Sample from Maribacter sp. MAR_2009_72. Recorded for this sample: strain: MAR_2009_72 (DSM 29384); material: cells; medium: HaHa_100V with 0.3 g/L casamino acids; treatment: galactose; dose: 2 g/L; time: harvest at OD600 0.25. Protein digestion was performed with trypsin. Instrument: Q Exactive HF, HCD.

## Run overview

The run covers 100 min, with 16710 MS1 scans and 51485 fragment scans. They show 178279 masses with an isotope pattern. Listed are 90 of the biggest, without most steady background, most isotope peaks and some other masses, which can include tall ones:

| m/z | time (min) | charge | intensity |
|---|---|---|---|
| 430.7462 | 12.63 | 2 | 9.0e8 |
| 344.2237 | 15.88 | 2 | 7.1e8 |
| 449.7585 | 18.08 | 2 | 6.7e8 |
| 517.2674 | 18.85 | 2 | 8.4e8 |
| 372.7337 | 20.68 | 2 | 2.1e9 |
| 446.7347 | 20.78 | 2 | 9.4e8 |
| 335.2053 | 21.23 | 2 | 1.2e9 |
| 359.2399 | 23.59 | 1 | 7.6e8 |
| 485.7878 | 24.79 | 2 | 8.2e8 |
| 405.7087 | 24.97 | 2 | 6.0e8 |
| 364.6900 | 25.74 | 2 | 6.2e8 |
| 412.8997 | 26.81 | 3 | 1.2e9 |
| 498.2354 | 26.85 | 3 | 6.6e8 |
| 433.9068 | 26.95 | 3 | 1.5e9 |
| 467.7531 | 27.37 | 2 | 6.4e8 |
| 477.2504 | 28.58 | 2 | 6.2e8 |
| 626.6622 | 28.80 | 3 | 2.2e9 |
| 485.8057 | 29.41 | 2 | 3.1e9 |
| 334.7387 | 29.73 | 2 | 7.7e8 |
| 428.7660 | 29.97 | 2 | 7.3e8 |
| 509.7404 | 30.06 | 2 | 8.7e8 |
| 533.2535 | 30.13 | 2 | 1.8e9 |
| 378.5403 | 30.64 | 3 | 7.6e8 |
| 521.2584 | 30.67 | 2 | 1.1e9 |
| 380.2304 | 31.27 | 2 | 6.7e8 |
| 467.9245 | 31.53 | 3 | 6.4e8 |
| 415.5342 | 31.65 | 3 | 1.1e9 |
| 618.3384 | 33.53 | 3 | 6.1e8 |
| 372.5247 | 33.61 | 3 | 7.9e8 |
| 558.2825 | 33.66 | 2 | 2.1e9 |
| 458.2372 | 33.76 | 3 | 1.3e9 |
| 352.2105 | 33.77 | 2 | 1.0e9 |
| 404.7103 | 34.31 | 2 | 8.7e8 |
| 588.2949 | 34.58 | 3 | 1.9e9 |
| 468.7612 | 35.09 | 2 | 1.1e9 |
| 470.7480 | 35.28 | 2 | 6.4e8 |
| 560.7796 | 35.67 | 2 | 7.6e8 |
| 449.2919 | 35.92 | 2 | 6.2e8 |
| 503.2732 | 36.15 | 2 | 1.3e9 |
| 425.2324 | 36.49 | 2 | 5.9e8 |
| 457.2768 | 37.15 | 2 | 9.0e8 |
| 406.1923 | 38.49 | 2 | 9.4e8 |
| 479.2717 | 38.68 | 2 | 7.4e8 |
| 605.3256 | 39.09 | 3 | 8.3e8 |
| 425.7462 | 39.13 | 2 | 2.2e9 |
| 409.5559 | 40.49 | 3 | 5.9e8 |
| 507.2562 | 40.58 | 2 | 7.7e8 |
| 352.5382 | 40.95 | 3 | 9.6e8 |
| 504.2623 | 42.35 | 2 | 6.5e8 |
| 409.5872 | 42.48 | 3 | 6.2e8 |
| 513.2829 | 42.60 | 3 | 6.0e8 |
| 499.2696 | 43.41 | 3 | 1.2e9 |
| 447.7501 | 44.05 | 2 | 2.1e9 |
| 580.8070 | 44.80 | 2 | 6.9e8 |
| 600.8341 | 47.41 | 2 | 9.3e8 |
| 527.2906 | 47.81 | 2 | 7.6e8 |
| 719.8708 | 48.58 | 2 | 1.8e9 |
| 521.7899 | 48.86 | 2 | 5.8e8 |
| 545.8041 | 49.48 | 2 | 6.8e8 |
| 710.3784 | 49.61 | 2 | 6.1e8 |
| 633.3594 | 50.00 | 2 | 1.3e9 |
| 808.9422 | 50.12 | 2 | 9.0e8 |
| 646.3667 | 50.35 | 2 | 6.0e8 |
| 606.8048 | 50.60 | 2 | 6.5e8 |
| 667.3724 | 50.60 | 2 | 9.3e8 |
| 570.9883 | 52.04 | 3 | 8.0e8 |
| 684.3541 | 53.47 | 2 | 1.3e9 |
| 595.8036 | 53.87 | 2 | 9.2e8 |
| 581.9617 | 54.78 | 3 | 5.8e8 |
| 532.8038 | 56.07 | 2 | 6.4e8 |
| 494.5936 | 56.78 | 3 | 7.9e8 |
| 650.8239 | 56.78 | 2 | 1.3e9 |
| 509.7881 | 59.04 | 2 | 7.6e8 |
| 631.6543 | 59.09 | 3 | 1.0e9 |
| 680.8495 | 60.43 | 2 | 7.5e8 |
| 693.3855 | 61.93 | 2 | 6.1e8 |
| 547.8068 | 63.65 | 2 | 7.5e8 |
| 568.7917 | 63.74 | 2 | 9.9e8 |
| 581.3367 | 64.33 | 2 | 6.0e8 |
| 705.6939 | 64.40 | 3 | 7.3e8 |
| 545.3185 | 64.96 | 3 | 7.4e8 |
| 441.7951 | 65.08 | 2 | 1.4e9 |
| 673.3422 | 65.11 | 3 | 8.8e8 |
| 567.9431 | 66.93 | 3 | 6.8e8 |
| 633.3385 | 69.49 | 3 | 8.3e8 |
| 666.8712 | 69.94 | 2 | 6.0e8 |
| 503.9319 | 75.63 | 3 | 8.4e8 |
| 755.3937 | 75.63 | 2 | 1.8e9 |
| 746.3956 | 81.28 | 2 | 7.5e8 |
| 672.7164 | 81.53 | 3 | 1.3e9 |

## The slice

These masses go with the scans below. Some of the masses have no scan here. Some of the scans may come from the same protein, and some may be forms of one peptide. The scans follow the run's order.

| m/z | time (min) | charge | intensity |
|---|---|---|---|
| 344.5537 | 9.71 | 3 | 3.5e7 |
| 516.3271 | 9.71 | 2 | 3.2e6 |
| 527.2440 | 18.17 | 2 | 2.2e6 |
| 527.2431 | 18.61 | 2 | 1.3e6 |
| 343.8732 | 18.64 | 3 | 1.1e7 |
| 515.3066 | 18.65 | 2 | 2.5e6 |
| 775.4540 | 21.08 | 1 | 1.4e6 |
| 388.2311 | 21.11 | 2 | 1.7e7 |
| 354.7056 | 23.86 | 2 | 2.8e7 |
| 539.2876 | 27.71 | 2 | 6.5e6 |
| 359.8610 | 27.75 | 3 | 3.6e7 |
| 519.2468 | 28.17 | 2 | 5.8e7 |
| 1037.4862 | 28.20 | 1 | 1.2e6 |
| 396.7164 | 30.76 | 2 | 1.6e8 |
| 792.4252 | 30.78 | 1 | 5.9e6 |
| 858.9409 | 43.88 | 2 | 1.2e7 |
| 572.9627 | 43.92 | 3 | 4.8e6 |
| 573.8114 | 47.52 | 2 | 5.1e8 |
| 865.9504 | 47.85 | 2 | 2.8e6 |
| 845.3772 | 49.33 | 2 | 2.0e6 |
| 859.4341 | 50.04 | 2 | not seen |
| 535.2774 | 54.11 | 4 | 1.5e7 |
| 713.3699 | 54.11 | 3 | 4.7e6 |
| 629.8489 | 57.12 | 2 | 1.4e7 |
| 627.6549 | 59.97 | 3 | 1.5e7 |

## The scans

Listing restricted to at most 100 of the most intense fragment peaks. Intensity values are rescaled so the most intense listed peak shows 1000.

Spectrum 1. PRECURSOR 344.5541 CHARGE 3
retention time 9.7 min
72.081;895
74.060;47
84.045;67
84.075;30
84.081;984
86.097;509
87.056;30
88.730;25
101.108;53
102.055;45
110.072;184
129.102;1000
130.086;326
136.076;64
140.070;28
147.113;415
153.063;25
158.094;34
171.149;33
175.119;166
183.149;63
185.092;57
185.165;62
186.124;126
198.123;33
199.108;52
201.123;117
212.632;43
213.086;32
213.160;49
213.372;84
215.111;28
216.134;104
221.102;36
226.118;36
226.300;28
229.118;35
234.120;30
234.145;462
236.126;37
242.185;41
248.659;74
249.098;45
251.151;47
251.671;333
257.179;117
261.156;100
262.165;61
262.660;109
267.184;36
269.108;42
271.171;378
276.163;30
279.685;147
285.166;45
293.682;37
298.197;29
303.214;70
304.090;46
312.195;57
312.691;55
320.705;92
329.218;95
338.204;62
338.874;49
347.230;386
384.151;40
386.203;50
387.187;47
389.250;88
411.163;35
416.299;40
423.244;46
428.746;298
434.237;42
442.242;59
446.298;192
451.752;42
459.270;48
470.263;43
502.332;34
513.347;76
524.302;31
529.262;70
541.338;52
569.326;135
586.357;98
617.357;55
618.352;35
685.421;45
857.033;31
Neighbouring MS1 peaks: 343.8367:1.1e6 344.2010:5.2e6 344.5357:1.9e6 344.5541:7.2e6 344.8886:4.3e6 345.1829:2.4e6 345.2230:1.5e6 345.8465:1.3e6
Annotation:
- 147.11: y1
- 74.06: y1(2+)
- 234.15: y2
- 347.23: y3
- 446.30: y4
- 129.10: b2(2+)
- 586.36: b5
- 293.68: b5(2+)
- 685.42: b6
- 130.09: y1-NH3
- 216.13: y2-H2O
- 329.22: y3-H2O
- 470.26: b4-NH3
- 569.33: b5-NH3
- 285.17: b5-NH3(2+)
- 101.11: a1
- 338.87: precursor-NH3(3+)
- 185.17: internal-VL-CO
- 201.12: internal-LS
- 213.16: internal-VL
- 229.12: internal-EV
- 72.08: immonium V
- 84.05: immonium E-H2O
- 84.08: immonium K-NH3
- 86.10: immonium L/I
- 102.06: immonium E
Top candidate: KKTEVVLSK 0.99

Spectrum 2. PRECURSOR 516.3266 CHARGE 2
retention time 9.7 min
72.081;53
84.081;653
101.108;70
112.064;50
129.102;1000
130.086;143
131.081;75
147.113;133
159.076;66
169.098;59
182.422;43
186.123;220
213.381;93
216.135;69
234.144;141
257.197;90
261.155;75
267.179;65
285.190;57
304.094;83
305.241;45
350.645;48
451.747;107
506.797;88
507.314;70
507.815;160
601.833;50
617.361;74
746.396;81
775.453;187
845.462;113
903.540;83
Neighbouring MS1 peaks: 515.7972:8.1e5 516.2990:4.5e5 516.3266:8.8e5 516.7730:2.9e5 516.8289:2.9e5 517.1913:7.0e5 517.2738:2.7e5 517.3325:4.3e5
Annotation:
- 147.11: y1
- 234.14: y2
- 775.45: y7
- 903.54: y8
- 257.20: b2
- 129.10: y1-H2O
- 130.09: y1-NH3
- 216.14: y2-H2O
- 101.11: a1
- 507.31: precursor-H2O(2+)
- 507.82: precursor-NH3(2+)
- 72.08: immonium V
- 84.08: immonium K-NH3
Top candidate: KKTEVVLSK 0.98

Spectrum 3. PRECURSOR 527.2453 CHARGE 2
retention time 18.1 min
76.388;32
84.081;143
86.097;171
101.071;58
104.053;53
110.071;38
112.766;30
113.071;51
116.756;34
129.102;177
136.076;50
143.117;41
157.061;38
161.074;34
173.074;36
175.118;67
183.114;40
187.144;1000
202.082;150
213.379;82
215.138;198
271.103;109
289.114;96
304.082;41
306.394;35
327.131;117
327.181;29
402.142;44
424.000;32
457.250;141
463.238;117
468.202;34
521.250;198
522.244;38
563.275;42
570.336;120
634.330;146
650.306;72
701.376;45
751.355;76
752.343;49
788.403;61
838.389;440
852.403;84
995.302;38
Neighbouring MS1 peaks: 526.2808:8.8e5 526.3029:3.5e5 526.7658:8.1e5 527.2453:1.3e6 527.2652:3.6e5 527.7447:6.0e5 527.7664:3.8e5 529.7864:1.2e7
Annotation:
- 175.12: y1
- 521.25: y4
- 634.33: y5
- 852.40: y7
- 202.08: b2
- 289.11: b3
- 457.25: y4-CH4SO
- 570.34: y5-CH4SO
- 701.38: y6-CH4SO
- 788.40: y7-CH4SO
- 271.10: b3-H2O
- 402.14: b4-H2O
- 86.10: immonium L/I
- 101.07: immonium Q
- 104.05: immonium M
Top candidate: SNSMIAM[+15.9949]QR 0.99

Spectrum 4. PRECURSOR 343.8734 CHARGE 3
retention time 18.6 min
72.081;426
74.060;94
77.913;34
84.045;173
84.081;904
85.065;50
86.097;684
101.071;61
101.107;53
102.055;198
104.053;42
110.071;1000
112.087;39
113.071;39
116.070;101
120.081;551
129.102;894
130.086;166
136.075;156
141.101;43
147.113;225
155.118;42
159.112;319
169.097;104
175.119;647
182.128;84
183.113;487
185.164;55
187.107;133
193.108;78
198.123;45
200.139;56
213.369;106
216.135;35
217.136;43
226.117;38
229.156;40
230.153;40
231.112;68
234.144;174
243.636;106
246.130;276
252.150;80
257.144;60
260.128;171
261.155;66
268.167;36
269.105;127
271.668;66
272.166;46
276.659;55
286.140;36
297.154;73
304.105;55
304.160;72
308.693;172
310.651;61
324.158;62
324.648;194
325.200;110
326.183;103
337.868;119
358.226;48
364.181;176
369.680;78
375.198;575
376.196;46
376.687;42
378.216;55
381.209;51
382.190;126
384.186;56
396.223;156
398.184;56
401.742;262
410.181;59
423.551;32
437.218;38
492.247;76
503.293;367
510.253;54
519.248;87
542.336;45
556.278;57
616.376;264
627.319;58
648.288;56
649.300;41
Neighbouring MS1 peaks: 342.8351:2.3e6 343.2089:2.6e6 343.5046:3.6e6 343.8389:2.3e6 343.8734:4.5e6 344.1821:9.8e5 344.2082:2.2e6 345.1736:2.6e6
Annotation:
- 175.12: y1
- 304.16: y2
- 375.20: y3
- 503.29: y4
- 252.15: y4(2+)
- 616.38: y5
- 308.69: y5(2+)
- 358.23: y6(2+)
- 401.74: y7(2+)
- 243.64: y4-NH3(2+)
- 297.15: b3-H2O
- 396.22: b4-H2O
- 101.07: a1
- 200.14: a2
- 337.87: precursor-H2O(3+)
- 72.08: immonium V
- 84.05: immonium E-H2O
- 84.08: immonium K-NH3
- 86.10: immonium L/I
- 101.11: immonium K
- 102.06: immonium E
- 112.09: immonium R-NH3
Top candidate: QVSVLKAER 0.99

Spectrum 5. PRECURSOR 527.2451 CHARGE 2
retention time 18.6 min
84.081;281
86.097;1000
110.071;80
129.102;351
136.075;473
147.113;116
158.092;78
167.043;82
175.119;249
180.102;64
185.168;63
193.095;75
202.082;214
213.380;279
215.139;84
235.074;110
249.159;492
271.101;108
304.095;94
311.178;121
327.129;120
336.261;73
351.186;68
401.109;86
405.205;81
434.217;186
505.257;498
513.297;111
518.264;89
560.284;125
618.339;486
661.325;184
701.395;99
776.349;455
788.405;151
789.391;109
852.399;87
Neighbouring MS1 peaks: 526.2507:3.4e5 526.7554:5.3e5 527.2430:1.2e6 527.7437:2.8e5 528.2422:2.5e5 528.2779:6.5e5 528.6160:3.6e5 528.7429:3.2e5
Same precursor as scan 3. A modification may sit on another residue here, which would move the fragments between the two sites. Shared peaks include scan 3's b2, y1 and y7.
Annotation:
- 175.12: y1
- 434.22: y3
- 505.26: y4
- 618.34: y5
- 852.40: y7
- 202.08: b2
- 158.09: y1-NH3
- 788.41: y7-CH4SO
- 271.10: b3-H2O
- 86.10: immonium L/I
Top candidate: SNSM[+15.9949]IAMQR 0.99

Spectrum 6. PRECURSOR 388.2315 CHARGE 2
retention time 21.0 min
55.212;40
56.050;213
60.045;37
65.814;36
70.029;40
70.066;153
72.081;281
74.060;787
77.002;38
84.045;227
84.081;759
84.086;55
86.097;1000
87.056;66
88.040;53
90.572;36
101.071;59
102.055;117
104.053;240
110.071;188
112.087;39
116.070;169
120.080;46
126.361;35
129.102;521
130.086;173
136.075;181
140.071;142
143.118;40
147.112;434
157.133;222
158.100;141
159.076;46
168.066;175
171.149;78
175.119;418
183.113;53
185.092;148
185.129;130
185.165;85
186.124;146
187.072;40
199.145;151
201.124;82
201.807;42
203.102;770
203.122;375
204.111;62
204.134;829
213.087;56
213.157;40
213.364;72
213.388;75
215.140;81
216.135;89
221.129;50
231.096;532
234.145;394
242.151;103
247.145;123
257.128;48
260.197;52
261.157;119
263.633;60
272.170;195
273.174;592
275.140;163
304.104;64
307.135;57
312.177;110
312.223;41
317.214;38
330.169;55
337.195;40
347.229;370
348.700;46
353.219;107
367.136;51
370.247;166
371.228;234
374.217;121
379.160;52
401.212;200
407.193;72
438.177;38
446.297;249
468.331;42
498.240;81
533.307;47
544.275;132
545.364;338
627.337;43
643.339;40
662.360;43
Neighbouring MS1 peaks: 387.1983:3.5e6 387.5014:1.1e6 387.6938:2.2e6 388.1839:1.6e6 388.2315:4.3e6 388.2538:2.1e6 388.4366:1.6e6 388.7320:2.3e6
Against scan 1, the neutral mass is about 256.19 Da lighter. Shared peaks include that scan's y1, y2, y3 and y4. Moved by the same mass: that scan's b5 to 330.17 (b3 here).
Annotation:
- 147.11: y1
- 234.15: y2
- 347.23: y3
- 446.30: y4
- 545.36: y5
- 231.10: b2
- 330.17: b3
- 129.10: y1-H2O
- 130.09: y1-NH3
- 216.14: y2-H2O
- 215.14: y4-NH3(2+)
- 213.09: b2-H2O
- 74.06: a1
- 203.10: a2
- 60.05: immonium S
- 72.08: immonium V
- 84.05: immonium E-H2O
- 84.08: immonium K-NH3
- 86.10: immonium L/I
- 102.06: immonium E
Top candidate: TEVVLSK 0.99

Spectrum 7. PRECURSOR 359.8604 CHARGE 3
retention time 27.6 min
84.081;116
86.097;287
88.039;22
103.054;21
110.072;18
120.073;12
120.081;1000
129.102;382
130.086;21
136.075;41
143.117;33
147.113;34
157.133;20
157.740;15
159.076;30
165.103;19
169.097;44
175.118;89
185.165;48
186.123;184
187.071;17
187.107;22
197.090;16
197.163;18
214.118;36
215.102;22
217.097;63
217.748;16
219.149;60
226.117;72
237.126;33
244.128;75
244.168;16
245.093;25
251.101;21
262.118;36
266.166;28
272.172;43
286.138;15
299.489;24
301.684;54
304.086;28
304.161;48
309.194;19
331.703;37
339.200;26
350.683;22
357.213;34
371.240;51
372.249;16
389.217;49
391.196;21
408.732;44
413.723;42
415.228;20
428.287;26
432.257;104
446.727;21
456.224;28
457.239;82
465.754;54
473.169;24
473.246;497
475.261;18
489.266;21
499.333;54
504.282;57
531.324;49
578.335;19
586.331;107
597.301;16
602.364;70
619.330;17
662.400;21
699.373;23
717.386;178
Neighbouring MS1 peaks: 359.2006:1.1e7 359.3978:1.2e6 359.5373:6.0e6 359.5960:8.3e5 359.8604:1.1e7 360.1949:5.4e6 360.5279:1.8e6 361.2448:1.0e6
Annotation:
- 175.12: y1
- 304.16: y2
- 432.26: y3
- 531.32: y4
- 266.17: y4(2+)
- 602.36: y5
- 301.68: y5(2+)
- 717.39: y6
- 408.73: y7(2+)
- 465.75: y8(2+)
- 262.12: b2
- 415.23: y3-NH3
- 699.37: y6-H2O
- 350.68: y6-NH3(2+)
- 457.24: y8-NH3(2+)
- 245.09: b2-NH3
- 286.14: internal-VDA
- 339.20: internal-VKE-H2O
- 357.21: internal-VKE
- 84.08: immonium K-NH3
- 88.04: immonium D
- 120.08: immonium F
Top candidate: FNVDAVKER 0.99

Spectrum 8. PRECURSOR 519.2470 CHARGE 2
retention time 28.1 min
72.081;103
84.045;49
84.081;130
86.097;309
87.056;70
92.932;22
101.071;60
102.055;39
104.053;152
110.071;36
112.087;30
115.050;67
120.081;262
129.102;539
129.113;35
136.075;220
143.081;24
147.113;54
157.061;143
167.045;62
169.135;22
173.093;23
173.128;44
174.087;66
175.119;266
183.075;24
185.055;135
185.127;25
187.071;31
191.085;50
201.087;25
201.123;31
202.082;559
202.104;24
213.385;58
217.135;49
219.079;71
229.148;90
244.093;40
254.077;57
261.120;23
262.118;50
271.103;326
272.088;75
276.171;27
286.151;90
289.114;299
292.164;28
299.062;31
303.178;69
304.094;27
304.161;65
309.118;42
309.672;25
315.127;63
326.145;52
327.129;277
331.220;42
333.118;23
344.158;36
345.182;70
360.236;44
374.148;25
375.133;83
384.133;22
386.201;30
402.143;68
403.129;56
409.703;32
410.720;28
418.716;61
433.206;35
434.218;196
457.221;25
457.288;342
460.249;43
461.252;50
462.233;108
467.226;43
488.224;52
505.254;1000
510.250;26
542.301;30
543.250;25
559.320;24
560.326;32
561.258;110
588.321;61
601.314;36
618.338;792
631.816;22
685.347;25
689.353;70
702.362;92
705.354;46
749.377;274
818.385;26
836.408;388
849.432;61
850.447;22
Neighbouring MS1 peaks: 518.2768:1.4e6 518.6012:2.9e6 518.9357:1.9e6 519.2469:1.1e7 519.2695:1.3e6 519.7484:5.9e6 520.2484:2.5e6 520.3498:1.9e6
Relative to scan 5, the neutral mass is about 16.00 Da lighter. Recurring here: that scan's b2, y1, y3, y4 and y5. Shifted by that mass: that scan's y7 to 836.41.
Annotation:
- 175.12: y1
- 303.18: y2
- 434.22: y3
- 505.25: y4
- 618.34: y5
- 309.67: y5(2+)
- 749.38: y6
- 836.41: y7
- 202.08: b2
- 289.11: b3
- 286.15: y2-NH3
- 488.22: y4-NH3
- 601.31: y5-NH3
- 409.70: y7-H2O(2+)
- 185.06: b2-NH3
- 271.10: b3-H2O
- 272.09: b3-NH3
- 402.14: b4-H2O
- 403.13: b4-NH3
- 174.09: a2
- 261.12: a3
- 185.13: internal-IA
- 191.09: internal-SM-CO
- 219.08: internal-SM
- 84.05: immonium Q-NH3
- 86.10: immonium L/I
- 87.06: immonium N
- 101.07: immonium Q
- 104.05: immonium M
- 112.09: immonium R-NH3
- 129.11: immonium R
Top candidate: SNSMIAMQR 0.99

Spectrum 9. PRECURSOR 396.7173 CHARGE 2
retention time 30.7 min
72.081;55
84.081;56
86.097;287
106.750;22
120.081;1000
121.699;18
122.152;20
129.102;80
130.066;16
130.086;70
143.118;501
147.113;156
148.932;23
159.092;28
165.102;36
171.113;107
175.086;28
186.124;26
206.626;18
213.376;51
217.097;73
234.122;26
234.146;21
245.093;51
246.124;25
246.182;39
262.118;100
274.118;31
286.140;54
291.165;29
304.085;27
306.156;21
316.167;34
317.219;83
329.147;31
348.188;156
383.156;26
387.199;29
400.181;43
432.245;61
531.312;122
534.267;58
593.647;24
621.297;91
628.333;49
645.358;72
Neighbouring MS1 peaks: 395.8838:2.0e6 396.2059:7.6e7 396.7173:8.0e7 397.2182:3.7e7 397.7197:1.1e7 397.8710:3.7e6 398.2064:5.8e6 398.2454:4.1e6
Against scan 7, the neutral mass is about 285.14 Da lighter. Recurring here: that scan's b2. Moved by the same mass: that scan's y3 to 147.11 (y1 here), y4 to 246.18 (y2 here), y5 to 317.22 (y3 here), y6 to 432.25 (y4 here).
Annotation:
- 147.11: y1
- 246.18: y2
- 317.22: y3
- 432.25: y4
- 531.31: y5
- 645.36: y6
- 262.12: b2
- 129.10: y1-H2O
- 130.09: y1-NH3
- 628.33: y6-NH3
- 245.09: b2-NH3
- 234.12: a2
- 286.14: internal-VDA
- 329.15: internal-NVD
- 400.18: internal-NVDA
- 72.08: immonium V
- 84.08: immonium K-NH3
- 120.08: immonium F
Top candidate: FNVDAVK 0.99
Probably co-isolated: GLSWGGSK (2+, m/z 396.21): b2 171.11, y2 234.15, y3 291.17, y4 348.19, y5 534.27, y6 621.30

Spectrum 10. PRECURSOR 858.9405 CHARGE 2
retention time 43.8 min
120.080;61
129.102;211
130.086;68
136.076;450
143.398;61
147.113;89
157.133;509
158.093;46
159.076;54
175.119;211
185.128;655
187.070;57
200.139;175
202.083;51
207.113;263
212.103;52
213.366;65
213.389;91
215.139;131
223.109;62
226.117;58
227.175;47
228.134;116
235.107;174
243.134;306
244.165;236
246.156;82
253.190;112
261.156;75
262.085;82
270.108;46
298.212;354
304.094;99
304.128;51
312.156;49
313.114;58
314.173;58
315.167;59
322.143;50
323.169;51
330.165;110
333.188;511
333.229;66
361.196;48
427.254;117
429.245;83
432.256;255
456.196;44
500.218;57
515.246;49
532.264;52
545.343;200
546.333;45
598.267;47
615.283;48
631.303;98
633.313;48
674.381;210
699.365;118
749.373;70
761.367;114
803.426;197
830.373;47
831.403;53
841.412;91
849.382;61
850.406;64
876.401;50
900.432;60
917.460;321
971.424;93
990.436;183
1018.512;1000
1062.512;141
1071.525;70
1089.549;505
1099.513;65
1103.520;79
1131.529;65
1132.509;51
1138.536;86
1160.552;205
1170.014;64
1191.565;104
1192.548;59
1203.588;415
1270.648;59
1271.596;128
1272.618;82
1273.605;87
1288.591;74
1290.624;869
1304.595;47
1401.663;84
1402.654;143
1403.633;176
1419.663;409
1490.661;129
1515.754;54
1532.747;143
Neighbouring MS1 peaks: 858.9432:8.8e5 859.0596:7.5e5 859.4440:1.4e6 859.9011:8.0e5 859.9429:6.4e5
Annotation:
- 175.12: y1
- 246.16: y2
- 333.19: y3
- 432.26: y4
- 545.34: y5
- 674.38: y6
- 803.43: y7
- 917.46: y8
- 1018.51: y9
- 1089.55: y10
- 1203.59: y11
- 1290.62: y12
- 1419.66: y13
- 1532.75: y14
- 185.13: b2
- 298.21: b3
- 427.25: b4
- 699.37: b7
- 158.09: y1-NH3
- 900.43: y8-NH3
- 1272.62: y12-H2O
- 1273.61: y12-NH3
- 1401.66: y13-H2O
- 1402.65: y13-NH3
- 157.13: a2
- 159.08: internal-SA
- 202.08: internal-SN
- 215.14: internal-LE-CO
- 227.18: internal-IL
- 243.13: internal-LE
- 312.16: internal-LES-H2O
- 330.17: internal-LES
Top candidate: AILESNATNEELVSAR 0.99

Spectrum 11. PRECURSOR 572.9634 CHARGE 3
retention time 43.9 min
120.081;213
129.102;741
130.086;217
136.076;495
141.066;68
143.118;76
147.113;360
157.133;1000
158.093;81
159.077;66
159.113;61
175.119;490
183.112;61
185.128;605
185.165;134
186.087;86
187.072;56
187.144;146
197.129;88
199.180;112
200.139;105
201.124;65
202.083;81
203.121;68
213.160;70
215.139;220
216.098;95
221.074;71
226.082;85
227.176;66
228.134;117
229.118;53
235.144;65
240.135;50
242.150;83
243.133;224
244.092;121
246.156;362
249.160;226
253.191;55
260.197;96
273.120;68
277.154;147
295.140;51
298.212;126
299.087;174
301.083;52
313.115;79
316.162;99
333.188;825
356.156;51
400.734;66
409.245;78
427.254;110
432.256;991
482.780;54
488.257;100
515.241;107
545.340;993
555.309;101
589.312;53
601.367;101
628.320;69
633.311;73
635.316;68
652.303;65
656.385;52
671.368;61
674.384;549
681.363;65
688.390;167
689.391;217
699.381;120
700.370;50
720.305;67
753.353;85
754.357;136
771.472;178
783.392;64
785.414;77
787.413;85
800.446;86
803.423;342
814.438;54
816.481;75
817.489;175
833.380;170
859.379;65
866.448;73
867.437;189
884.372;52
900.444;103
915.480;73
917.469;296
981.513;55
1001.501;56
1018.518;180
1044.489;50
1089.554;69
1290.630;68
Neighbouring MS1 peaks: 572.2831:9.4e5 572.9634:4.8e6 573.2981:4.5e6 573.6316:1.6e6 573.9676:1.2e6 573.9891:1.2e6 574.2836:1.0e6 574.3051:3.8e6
Same neutral mass as scan 10, at another charge and at about the same time. Shared peaks include scan 10's y4, y5, y6, y7, y8, y9, y10 and y12.
Annotation:
- 175.12: y1
- 246.16: y2
- 333.19: y3
- 432.26: y4
- 545.34: y5
- 674.38: y6
- 803.42: y7
- 917.47: y8
- 1018.52: y9
- 1089.55: y10
- 1290.63: y12
- 185.13: b2
- 298.21: b3
- 427.25: b4
- 158.09: y1-NH3
- 316.16: y3-NH3
- 785.41: y7-H2O
- 900.44: y8-NH3
- 409.25: b4-H2O
- 681.36: b7-H2O
- 783.39: b8-NH3
- 157.13: a2
- 141.07: internal-SA-H2O
- 159.08: internal-SA
- 185.17: internal-LV-CO
- 186.09: internal-NA
- 199.18: internal-IL-CO
- 202.08: internal-SN
- 213.16: internal-LV
- 215.14: internal-LE-CO
- 216.10: internal-TN
- 226.08: internal-NE-H2O
- 227.18: internal-IL
- 243.13: internal-LE
- 244.09: internal-NE
- 273.12: internal-SNA
Top candidate: AILESNATNEELVSAR 0.99

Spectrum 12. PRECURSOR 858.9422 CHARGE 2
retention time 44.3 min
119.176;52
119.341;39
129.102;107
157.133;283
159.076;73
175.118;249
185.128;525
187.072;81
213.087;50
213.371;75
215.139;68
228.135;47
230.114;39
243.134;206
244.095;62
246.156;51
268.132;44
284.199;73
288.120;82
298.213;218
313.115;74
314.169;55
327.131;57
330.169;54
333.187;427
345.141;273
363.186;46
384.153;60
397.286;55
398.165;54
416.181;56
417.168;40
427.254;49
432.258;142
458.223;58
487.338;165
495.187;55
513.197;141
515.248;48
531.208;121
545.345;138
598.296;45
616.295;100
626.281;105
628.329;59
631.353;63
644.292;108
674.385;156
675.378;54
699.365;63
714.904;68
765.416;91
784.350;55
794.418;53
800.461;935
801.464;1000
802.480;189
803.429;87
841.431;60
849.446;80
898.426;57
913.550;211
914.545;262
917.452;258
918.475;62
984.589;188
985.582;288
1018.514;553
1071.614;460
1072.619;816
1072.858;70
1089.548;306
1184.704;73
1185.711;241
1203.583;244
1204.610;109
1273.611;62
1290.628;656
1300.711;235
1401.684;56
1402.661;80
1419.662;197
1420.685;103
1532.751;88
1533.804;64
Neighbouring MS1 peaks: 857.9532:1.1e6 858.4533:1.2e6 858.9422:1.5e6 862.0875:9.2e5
Same neutral mass as scan 11, at another charge and at about the same time. Shared peaks include that scan's y3, y4, y5, y6, y7, y9, y10 and y12.
Annotation:
- 175.12: y1
- 246.16: y2
- 333.19: y3
- 432.26: y4
- 545.35: y5
- 674.39: y6
- 803.43: y7
- 1018.51: y9
- 1089.55: y10
- 1203.58: y11
- 1290.63: y12
- 1419.66: y13
- 1532.75: y14
- 185.13: b2
- 298.21: b3
- 427.25: b4
- 628.33: b6
- 699.37: b7
- 1273.61: y12-NH3
- 157.13: a2
- 327.13: internal-TNE-H2O
- 345.14: internal-TNE
Top candidate: AILESNATNEELVSAR 0.99

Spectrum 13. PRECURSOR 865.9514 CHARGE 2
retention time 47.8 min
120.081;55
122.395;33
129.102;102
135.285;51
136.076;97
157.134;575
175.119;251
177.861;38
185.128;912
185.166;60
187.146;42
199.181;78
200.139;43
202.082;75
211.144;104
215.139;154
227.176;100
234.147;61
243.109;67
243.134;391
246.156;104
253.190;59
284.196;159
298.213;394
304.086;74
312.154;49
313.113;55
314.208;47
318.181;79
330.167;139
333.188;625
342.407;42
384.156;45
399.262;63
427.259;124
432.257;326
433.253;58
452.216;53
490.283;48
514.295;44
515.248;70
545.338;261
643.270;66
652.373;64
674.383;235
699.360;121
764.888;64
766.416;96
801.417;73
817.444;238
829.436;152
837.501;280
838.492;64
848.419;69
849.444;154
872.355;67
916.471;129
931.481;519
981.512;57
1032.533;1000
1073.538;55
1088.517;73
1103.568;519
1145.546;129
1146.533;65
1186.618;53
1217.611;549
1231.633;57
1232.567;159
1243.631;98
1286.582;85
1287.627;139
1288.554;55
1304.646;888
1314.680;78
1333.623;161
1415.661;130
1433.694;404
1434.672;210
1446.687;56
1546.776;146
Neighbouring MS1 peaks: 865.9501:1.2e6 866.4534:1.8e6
Annotation:
- 175.12: y1
- 246.16: y2
- 817.44: y7
- 931.48: y8
- 1032.53: y9
- 1103.57: y10
- 1217.61: y11
- 1304.65: y12
- 1433.69: y13
- 1546.78: y14
- 185.13: b2
- 298.21: b3
- 427.26: b4
- 514.30: b5
- 699.36: b7
- 1287.63: y12-NH3
- 1415.66: y13-H2O
- 764.89: y14-H2O(2+)
- 157.13: a2
- 399.26: a4
- 199.18: internal-IL-CO
- 202.08: internal-SN
- 215.14: internal-LE-CO
- 227.18: internal-IL
- 243.13: internal-LE
- 312.15: internal-LES-H2O
- 314.21: internal-LVT
- 330.17: internal-LES
Top candidate: AILESNATNEELVTAR 0.99

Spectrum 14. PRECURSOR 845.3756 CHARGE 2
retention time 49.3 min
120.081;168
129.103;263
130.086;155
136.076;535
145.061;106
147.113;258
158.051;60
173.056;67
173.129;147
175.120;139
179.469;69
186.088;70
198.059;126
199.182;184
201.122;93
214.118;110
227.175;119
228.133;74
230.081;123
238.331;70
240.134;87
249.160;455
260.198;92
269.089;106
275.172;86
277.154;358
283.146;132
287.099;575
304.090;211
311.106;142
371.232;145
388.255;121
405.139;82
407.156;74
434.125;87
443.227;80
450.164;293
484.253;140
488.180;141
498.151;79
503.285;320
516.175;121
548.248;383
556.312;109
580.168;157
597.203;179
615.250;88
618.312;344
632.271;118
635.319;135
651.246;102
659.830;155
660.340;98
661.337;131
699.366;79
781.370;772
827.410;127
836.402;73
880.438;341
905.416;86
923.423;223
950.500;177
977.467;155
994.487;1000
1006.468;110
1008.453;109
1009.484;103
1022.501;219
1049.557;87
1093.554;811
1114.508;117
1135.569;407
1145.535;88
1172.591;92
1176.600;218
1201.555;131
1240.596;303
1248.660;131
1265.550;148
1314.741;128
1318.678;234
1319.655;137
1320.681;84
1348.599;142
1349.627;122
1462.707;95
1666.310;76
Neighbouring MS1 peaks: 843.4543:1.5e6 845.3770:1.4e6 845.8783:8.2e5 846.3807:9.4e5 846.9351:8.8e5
Annotation:
- 147.11: y1
- 260.20: y2
- 388.26: y3
- 503.29: y4
- 618.31: y5
- 781.37: y6
- 880.44: y7
- 994.49: y8
- 1093.55: y9
- 1240.60: y10
- 173.06: b2
- 287.10: b3
- 450.16: b4
- 597.20: b5
- 129.10: y1-H2O
- 130.09: y1-NH3
- 371.23: y3-NH3
- 977.47: y8-NH3
- 1176.60: y10-CH4SO
- 269.09: b3-H2O
- 580.17: b5-NH3
- 632.27: b6-CH4SO
- 145.06: a2
- 214.12: internal-VN
- 311.11: internal-YM[+15.9949]
- 136.08: immonium Y
Top candidate: DGNYM[+15.9949]VNVYDDQLK 0.99

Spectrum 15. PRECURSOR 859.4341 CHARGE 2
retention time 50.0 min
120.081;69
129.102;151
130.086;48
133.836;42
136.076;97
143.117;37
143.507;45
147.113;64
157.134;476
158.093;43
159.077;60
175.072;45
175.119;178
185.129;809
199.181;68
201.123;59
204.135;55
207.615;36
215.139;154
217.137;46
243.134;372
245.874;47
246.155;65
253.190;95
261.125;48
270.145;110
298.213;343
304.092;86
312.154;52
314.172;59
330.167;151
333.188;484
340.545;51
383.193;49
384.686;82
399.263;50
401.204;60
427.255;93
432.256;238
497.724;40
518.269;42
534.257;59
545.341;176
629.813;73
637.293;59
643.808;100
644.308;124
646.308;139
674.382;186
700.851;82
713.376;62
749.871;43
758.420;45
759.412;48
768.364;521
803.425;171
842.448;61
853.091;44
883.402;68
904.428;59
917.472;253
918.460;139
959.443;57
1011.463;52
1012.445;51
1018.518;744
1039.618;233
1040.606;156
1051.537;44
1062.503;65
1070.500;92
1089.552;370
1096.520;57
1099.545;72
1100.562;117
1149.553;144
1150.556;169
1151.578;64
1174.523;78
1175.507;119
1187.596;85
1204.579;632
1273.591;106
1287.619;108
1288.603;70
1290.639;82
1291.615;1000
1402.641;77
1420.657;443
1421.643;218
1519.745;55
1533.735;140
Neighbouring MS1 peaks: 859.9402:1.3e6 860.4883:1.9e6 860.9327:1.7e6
Relative to scan 12, the neutral mass is about 0.98 Da heavier. Recurring here: that scan's y2, y3, y4, y5, y6, y7, y9 and y10. Shifted by that mass: that scan's y11 to 1204.58, y12 to 1291.62, y13 to 1420.66, y14 to 1533.74.
Annotation:
- 175.12: y1
- 246.16: y2
- 333.19: y3
- 432.26: y4
- 545.34: y5
- 674.38: y6
- 803.43: y7
- 917.47: y8
- 1018.52: y9
- 1089.55: y10
- 1204.58: y11
- 1291.62: y12
- 646.31: y12(2+)
- 1420.66: y13
- 1533.74: y14
- 185.13: b2
- 298.21: b3
- 427.26: b4
- 158.09: y1-NH3
- 1273.59: y12-H2O
- 1402.64: y13-H2O
- 157.13: a2
- 399.26: a4
- 159.08: internal-SA
- 215.14: internal-LE-CO
- 243.13: internal-LE
- 312.15: internal-LES-H2O
- 330.17: internal-LES
Top candidate: AILESN[+0.9840]ATNEELVSAR 0.99

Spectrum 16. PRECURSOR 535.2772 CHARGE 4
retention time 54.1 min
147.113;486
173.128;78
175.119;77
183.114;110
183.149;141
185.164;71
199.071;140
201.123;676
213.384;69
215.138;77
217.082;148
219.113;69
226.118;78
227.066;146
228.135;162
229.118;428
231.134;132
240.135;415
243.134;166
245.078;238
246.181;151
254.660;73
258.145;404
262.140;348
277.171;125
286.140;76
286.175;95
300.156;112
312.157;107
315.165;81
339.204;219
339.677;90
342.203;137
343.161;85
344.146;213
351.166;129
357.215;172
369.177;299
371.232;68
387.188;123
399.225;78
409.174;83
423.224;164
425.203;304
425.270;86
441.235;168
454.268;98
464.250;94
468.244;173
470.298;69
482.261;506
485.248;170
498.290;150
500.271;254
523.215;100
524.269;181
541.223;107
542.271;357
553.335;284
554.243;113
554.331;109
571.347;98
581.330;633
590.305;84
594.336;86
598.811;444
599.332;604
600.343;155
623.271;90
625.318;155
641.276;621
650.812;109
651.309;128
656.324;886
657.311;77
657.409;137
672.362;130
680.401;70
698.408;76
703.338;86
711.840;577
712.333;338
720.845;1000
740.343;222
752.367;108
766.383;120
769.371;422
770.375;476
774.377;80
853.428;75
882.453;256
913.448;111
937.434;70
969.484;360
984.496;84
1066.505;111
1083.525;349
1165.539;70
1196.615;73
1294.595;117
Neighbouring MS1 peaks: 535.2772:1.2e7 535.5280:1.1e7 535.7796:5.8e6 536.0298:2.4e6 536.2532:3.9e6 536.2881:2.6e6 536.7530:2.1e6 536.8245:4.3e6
Annotation:
- 147.11: y1
- 262.14: y2
- 425.20: y3
- 554.24: y4
- 641.28: y5
- 769.37: y6
- 882.45: y7
- 969.48: y8
- 485.25: y8(2+)
- 1083.53: y9
- 542.27: y9(2+)
- 1196.62: y10
- 598.81: y10(2+)
- 656.32: y11(2+)
- 720.85: y12(2+)
- 770.38: y13(2+)
- 258.15: b2
- 387.19: b3
- 500.27: b4
- 698.41: b6
- 623.27: y5-H2O
- 1066.51: y9-NH3
- 711.84: y12-H2O(2+)
- 712.33: y12-NH3(2+)
- 240.14: b2-H2O
- 369.18: b3-H2O
- 482.26: b4-H2O
- 581.33: b5-H2O
- 680.40: b6-H2O
- 173.13: internal-SL-CO
- 183.11: internal-SL-H2O
- 199.07: internal-SE-H2O
- 201.12: internal-SL
- 215.14: internal-EL-CO
- 217.08: internal-SE
- 227.07: internal-ED-H2O
- 228.14: internal-LN
- 229.12: internal-VE
- 243.13: internal-EL
- 245.08: internal-ED
- 315.17: internal-LNS
- 342.20: internal-ELV
- 343.16: internal-DLN
- 344.15: internal-VED
- 470.30: internal-KELV
Top candidate: EKELVVEDLNSLKSEYDK 0.99

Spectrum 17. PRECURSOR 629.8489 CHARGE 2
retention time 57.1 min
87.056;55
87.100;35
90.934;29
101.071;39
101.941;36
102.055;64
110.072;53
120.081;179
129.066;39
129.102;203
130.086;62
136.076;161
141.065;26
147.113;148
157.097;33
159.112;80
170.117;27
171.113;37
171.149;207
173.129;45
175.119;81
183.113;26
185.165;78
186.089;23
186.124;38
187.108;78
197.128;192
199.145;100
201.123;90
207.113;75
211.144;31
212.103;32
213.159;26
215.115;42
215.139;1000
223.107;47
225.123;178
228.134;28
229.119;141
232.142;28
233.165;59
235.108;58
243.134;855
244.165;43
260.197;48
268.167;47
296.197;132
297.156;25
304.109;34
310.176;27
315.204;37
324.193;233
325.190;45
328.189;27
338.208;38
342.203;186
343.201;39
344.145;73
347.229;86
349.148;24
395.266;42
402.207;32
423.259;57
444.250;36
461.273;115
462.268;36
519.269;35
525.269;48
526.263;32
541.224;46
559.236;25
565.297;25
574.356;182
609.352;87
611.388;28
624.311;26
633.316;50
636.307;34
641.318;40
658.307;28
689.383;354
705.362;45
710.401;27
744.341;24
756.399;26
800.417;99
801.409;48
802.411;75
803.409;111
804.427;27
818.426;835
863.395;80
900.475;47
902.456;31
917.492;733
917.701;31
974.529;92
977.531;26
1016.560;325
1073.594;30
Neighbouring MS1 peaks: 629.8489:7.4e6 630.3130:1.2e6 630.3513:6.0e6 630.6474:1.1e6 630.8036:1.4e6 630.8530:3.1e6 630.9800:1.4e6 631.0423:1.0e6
Annotation:
- 147.11: y1
- 260.20: y2
- 347.23: y3
- 461.27: y4
- 574.36: y5
- 689.38: y6
- 818.43: y7
- 917.49: y8
- 1016.56: y9
- 243.13: b2
- 342.20: b3
- 129.10: y1-H2O
- 130.09: y1-NH3
- 444.25: y4-NH3
- 800.42: y7-H2O
- 900.48: y8-NH3
- 225.12: b2-H2O
- 324.19: b3-H2O
- 423.26: b4-H2O
- 102.06: a1
- 215.14: a2
- 171.15: internal-VV-CO
- 173.13: internal-SL-CO
- 183.11: internal-SL-H2O
- 185.17: internal-LV-CO
- 199.15: internal-VV
- 201.12: internal-SL
- 213.16: internal-LV
- 228.13: internal-LN
- 229.12: internal-VE
- 310.18: internal-VVE-H2O
- 328.19: internal-VVE
- 344.15: internal-VED
- 87.06: immonium N
Top candidate: ELVVEDLNSLK 0.99

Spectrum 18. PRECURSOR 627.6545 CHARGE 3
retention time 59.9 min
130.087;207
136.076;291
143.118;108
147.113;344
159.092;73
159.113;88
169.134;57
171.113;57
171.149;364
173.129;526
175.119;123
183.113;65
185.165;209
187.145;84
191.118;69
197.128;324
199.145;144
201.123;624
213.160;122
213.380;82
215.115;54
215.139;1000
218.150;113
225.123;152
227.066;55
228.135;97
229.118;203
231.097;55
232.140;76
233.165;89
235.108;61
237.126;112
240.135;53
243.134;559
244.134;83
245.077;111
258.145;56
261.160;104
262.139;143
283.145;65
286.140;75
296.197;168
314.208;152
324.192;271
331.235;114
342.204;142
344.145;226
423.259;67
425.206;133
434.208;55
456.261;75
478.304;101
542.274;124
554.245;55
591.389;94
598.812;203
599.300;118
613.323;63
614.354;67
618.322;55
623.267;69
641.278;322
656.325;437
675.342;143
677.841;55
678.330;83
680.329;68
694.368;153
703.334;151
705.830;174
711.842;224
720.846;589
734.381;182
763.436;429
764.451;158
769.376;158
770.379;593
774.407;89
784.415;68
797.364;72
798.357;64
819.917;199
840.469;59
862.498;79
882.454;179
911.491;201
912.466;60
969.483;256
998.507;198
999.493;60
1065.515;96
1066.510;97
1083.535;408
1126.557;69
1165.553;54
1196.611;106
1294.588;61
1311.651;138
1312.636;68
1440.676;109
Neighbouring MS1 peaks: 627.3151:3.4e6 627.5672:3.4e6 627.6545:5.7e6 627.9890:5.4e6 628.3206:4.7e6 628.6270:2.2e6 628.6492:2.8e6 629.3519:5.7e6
Compared with scan 16, the neutral mass is about 257.14 Da lighter. The peaks in common include that scan's y8, y9, y9(2+), y10, y10(2+), y11(2+), y12(2+) and y13(2+). Moved by the same mass: scan 16's b4 to 243.13 (b2 here).
Annotation:
- 147.11: y1
- 262.14: y2
- 425.21: y3
- 554.25: y4
- 641.28: y5
- 769.38: y6
- 882.45: y7
- 969.48: y8
- 1083.54: y9
- 542.27: y9(2+)
- 1196.61: y10
- 598.81: y10(2+)
- 1311.65: y11
- 656.33: y11(2+)
- 1440.68: y12
- 720.85: y12(2+)
- 770.38: y13(2+)
- 819.92: y14(2+)
- 243.13: b2
- 342.20: b3
- 912.47: b8
- 999.49: b9
- 130.09: y1-NH3
- 623.27: y5-H2O
- 1065.52: y9-H2O
- 1066.51: y9-NH3
- 711.84: y12-H2O(2+)
- 225.12: b2-H2O
- 324.19: b3-H2O
- 423.26: b4-H2O
- 215.14: a2
- 314.21: a3
- 171.15: internal-VV-CO
- 173.13: internal-SL-CO
- 183.11: internal-SL-H2O
- 185.17: internal-LV-CO
- 199.15: internal-VV
- 201.12: internal-SL
- 213.16: internal-LV
- 227.07: internal-ED-H2O
- 228.14: internal-LN
- 229.12: internal-VE
- 245.08: internal-ED
- 344.15: internal-VED
- 136.08: immonium Y
Top candidate: ELVVEDLNSLKSEYDK 0.99

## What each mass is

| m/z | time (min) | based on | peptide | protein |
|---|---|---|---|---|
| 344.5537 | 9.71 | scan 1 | KKTEVVLSK | Chromosome partitioning protein ParA (A0A1H4QLZ4) |
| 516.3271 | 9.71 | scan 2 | KKTEVVLSK | Chromosome partitioning protein ParA (A0A1H4QLZ4) |
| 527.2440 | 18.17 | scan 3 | SNSMIAM[+15.9949]QR | Chromosome partitioning protein ParA (A0A1H4QLZ4) |
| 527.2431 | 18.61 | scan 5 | SNSM[+15.9949]IAMQR | Chromosome partitioning protein ParA (A0A1H4QLZ4) |
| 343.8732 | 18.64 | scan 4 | QVSVLKAER | Chromosome partitioning protein ParA (A0A1H4QLZ4) |
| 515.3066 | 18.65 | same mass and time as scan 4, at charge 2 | QVSVLKAER | Chromosome partitioning protein ParA (A0A1H4QLZ4) |
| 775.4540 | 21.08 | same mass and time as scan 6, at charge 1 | TEVVLSK | Chromosome partitioning protein ParA (A0A1H4QLZ4) |
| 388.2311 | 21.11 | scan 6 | TEVVLSK | Chromosome partitioning protein ParA (A0A1H4QLZ4) |
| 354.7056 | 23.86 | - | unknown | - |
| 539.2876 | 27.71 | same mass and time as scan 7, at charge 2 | FNVDAVKER | Chromosome partitioning protein ParA (A0A1H4QLZ4) |
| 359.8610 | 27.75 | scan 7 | FNVDAVKER | Chromosome partitioning protein ParA (A0A1H4QLZ4) |
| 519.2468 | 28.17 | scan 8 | SNSMIAMQR | Chromosome partitioning protein ParA (A0A1H4QLZ4) |
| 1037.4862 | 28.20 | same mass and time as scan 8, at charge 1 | SNSMIAMQR | Chromosome partitioning protein ParA (A0A1H4QLZ4) |
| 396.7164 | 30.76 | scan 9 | FNVDAVK | Chromosome partitioning protein ParA (A0A1H4QLZ4) |
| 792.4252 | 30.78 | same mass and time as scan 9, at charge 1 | FNVDAVK | Chromosome partitioning protein ParA (A0A1H4QLZ4) |
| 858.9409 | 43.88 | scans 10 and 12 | AILESNATNEELVSAR | Chromosome partitioning protein ParA (A0A1H4QLZ4) |
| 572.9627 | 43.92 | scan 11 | AILESNATNEELVSAR | Chromosome partitioning protein ParA (A0A1H4QLZ4) |
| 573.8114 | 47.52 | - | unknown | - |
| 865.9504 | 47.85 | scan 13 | AILESNATNEELVTAR | a variant or close relative of Chromosome partitioning protein ParA (A0A1H4QLZ4) |
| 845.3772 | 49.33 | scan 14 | DGNYM[+15.9949]VNVYDDQLK | Chromosome partitioning protein ParA (A0A1H4QLZ4) |
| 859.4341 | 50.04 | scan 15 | AILESN[+0.9840]ATNEELVSAR | Chromosome partitioning protein ParA (A0A1H4QLZ4) |
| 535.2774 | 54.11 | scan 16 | EKELVVEDLNSLKSEYDK | Chromosome partitioning protein ParA (A0A1H4QLZ4) |
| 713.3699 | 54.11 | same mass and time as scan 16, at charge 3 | EKELVVEDLNSLKSEYDK | Chromosome partitioning protein ParA (A0A1H4QLZ4) |
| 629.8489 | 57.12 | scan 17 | ELVVEDLNSLK | Chromosome partitioning protein ParA (A0A1H4QLZ4) |
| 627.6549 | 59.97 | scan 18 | ELVVEDLNSLKSEYDK | Chromosome partitioning protein ParA (A0A1H4QLZ4) |

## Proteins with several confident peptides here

- Scans 1, 2, 3, 4, 5, 6, 7, 8, 9, 10, 11, 12, 13, 14, 15, 16, 17 and 18: 12 peptides of Chromosome partitioning protein ParA (SAMN05192540_2616, A0A1H4QLZ4, Maribacter dokdonensis) or of its close relatives.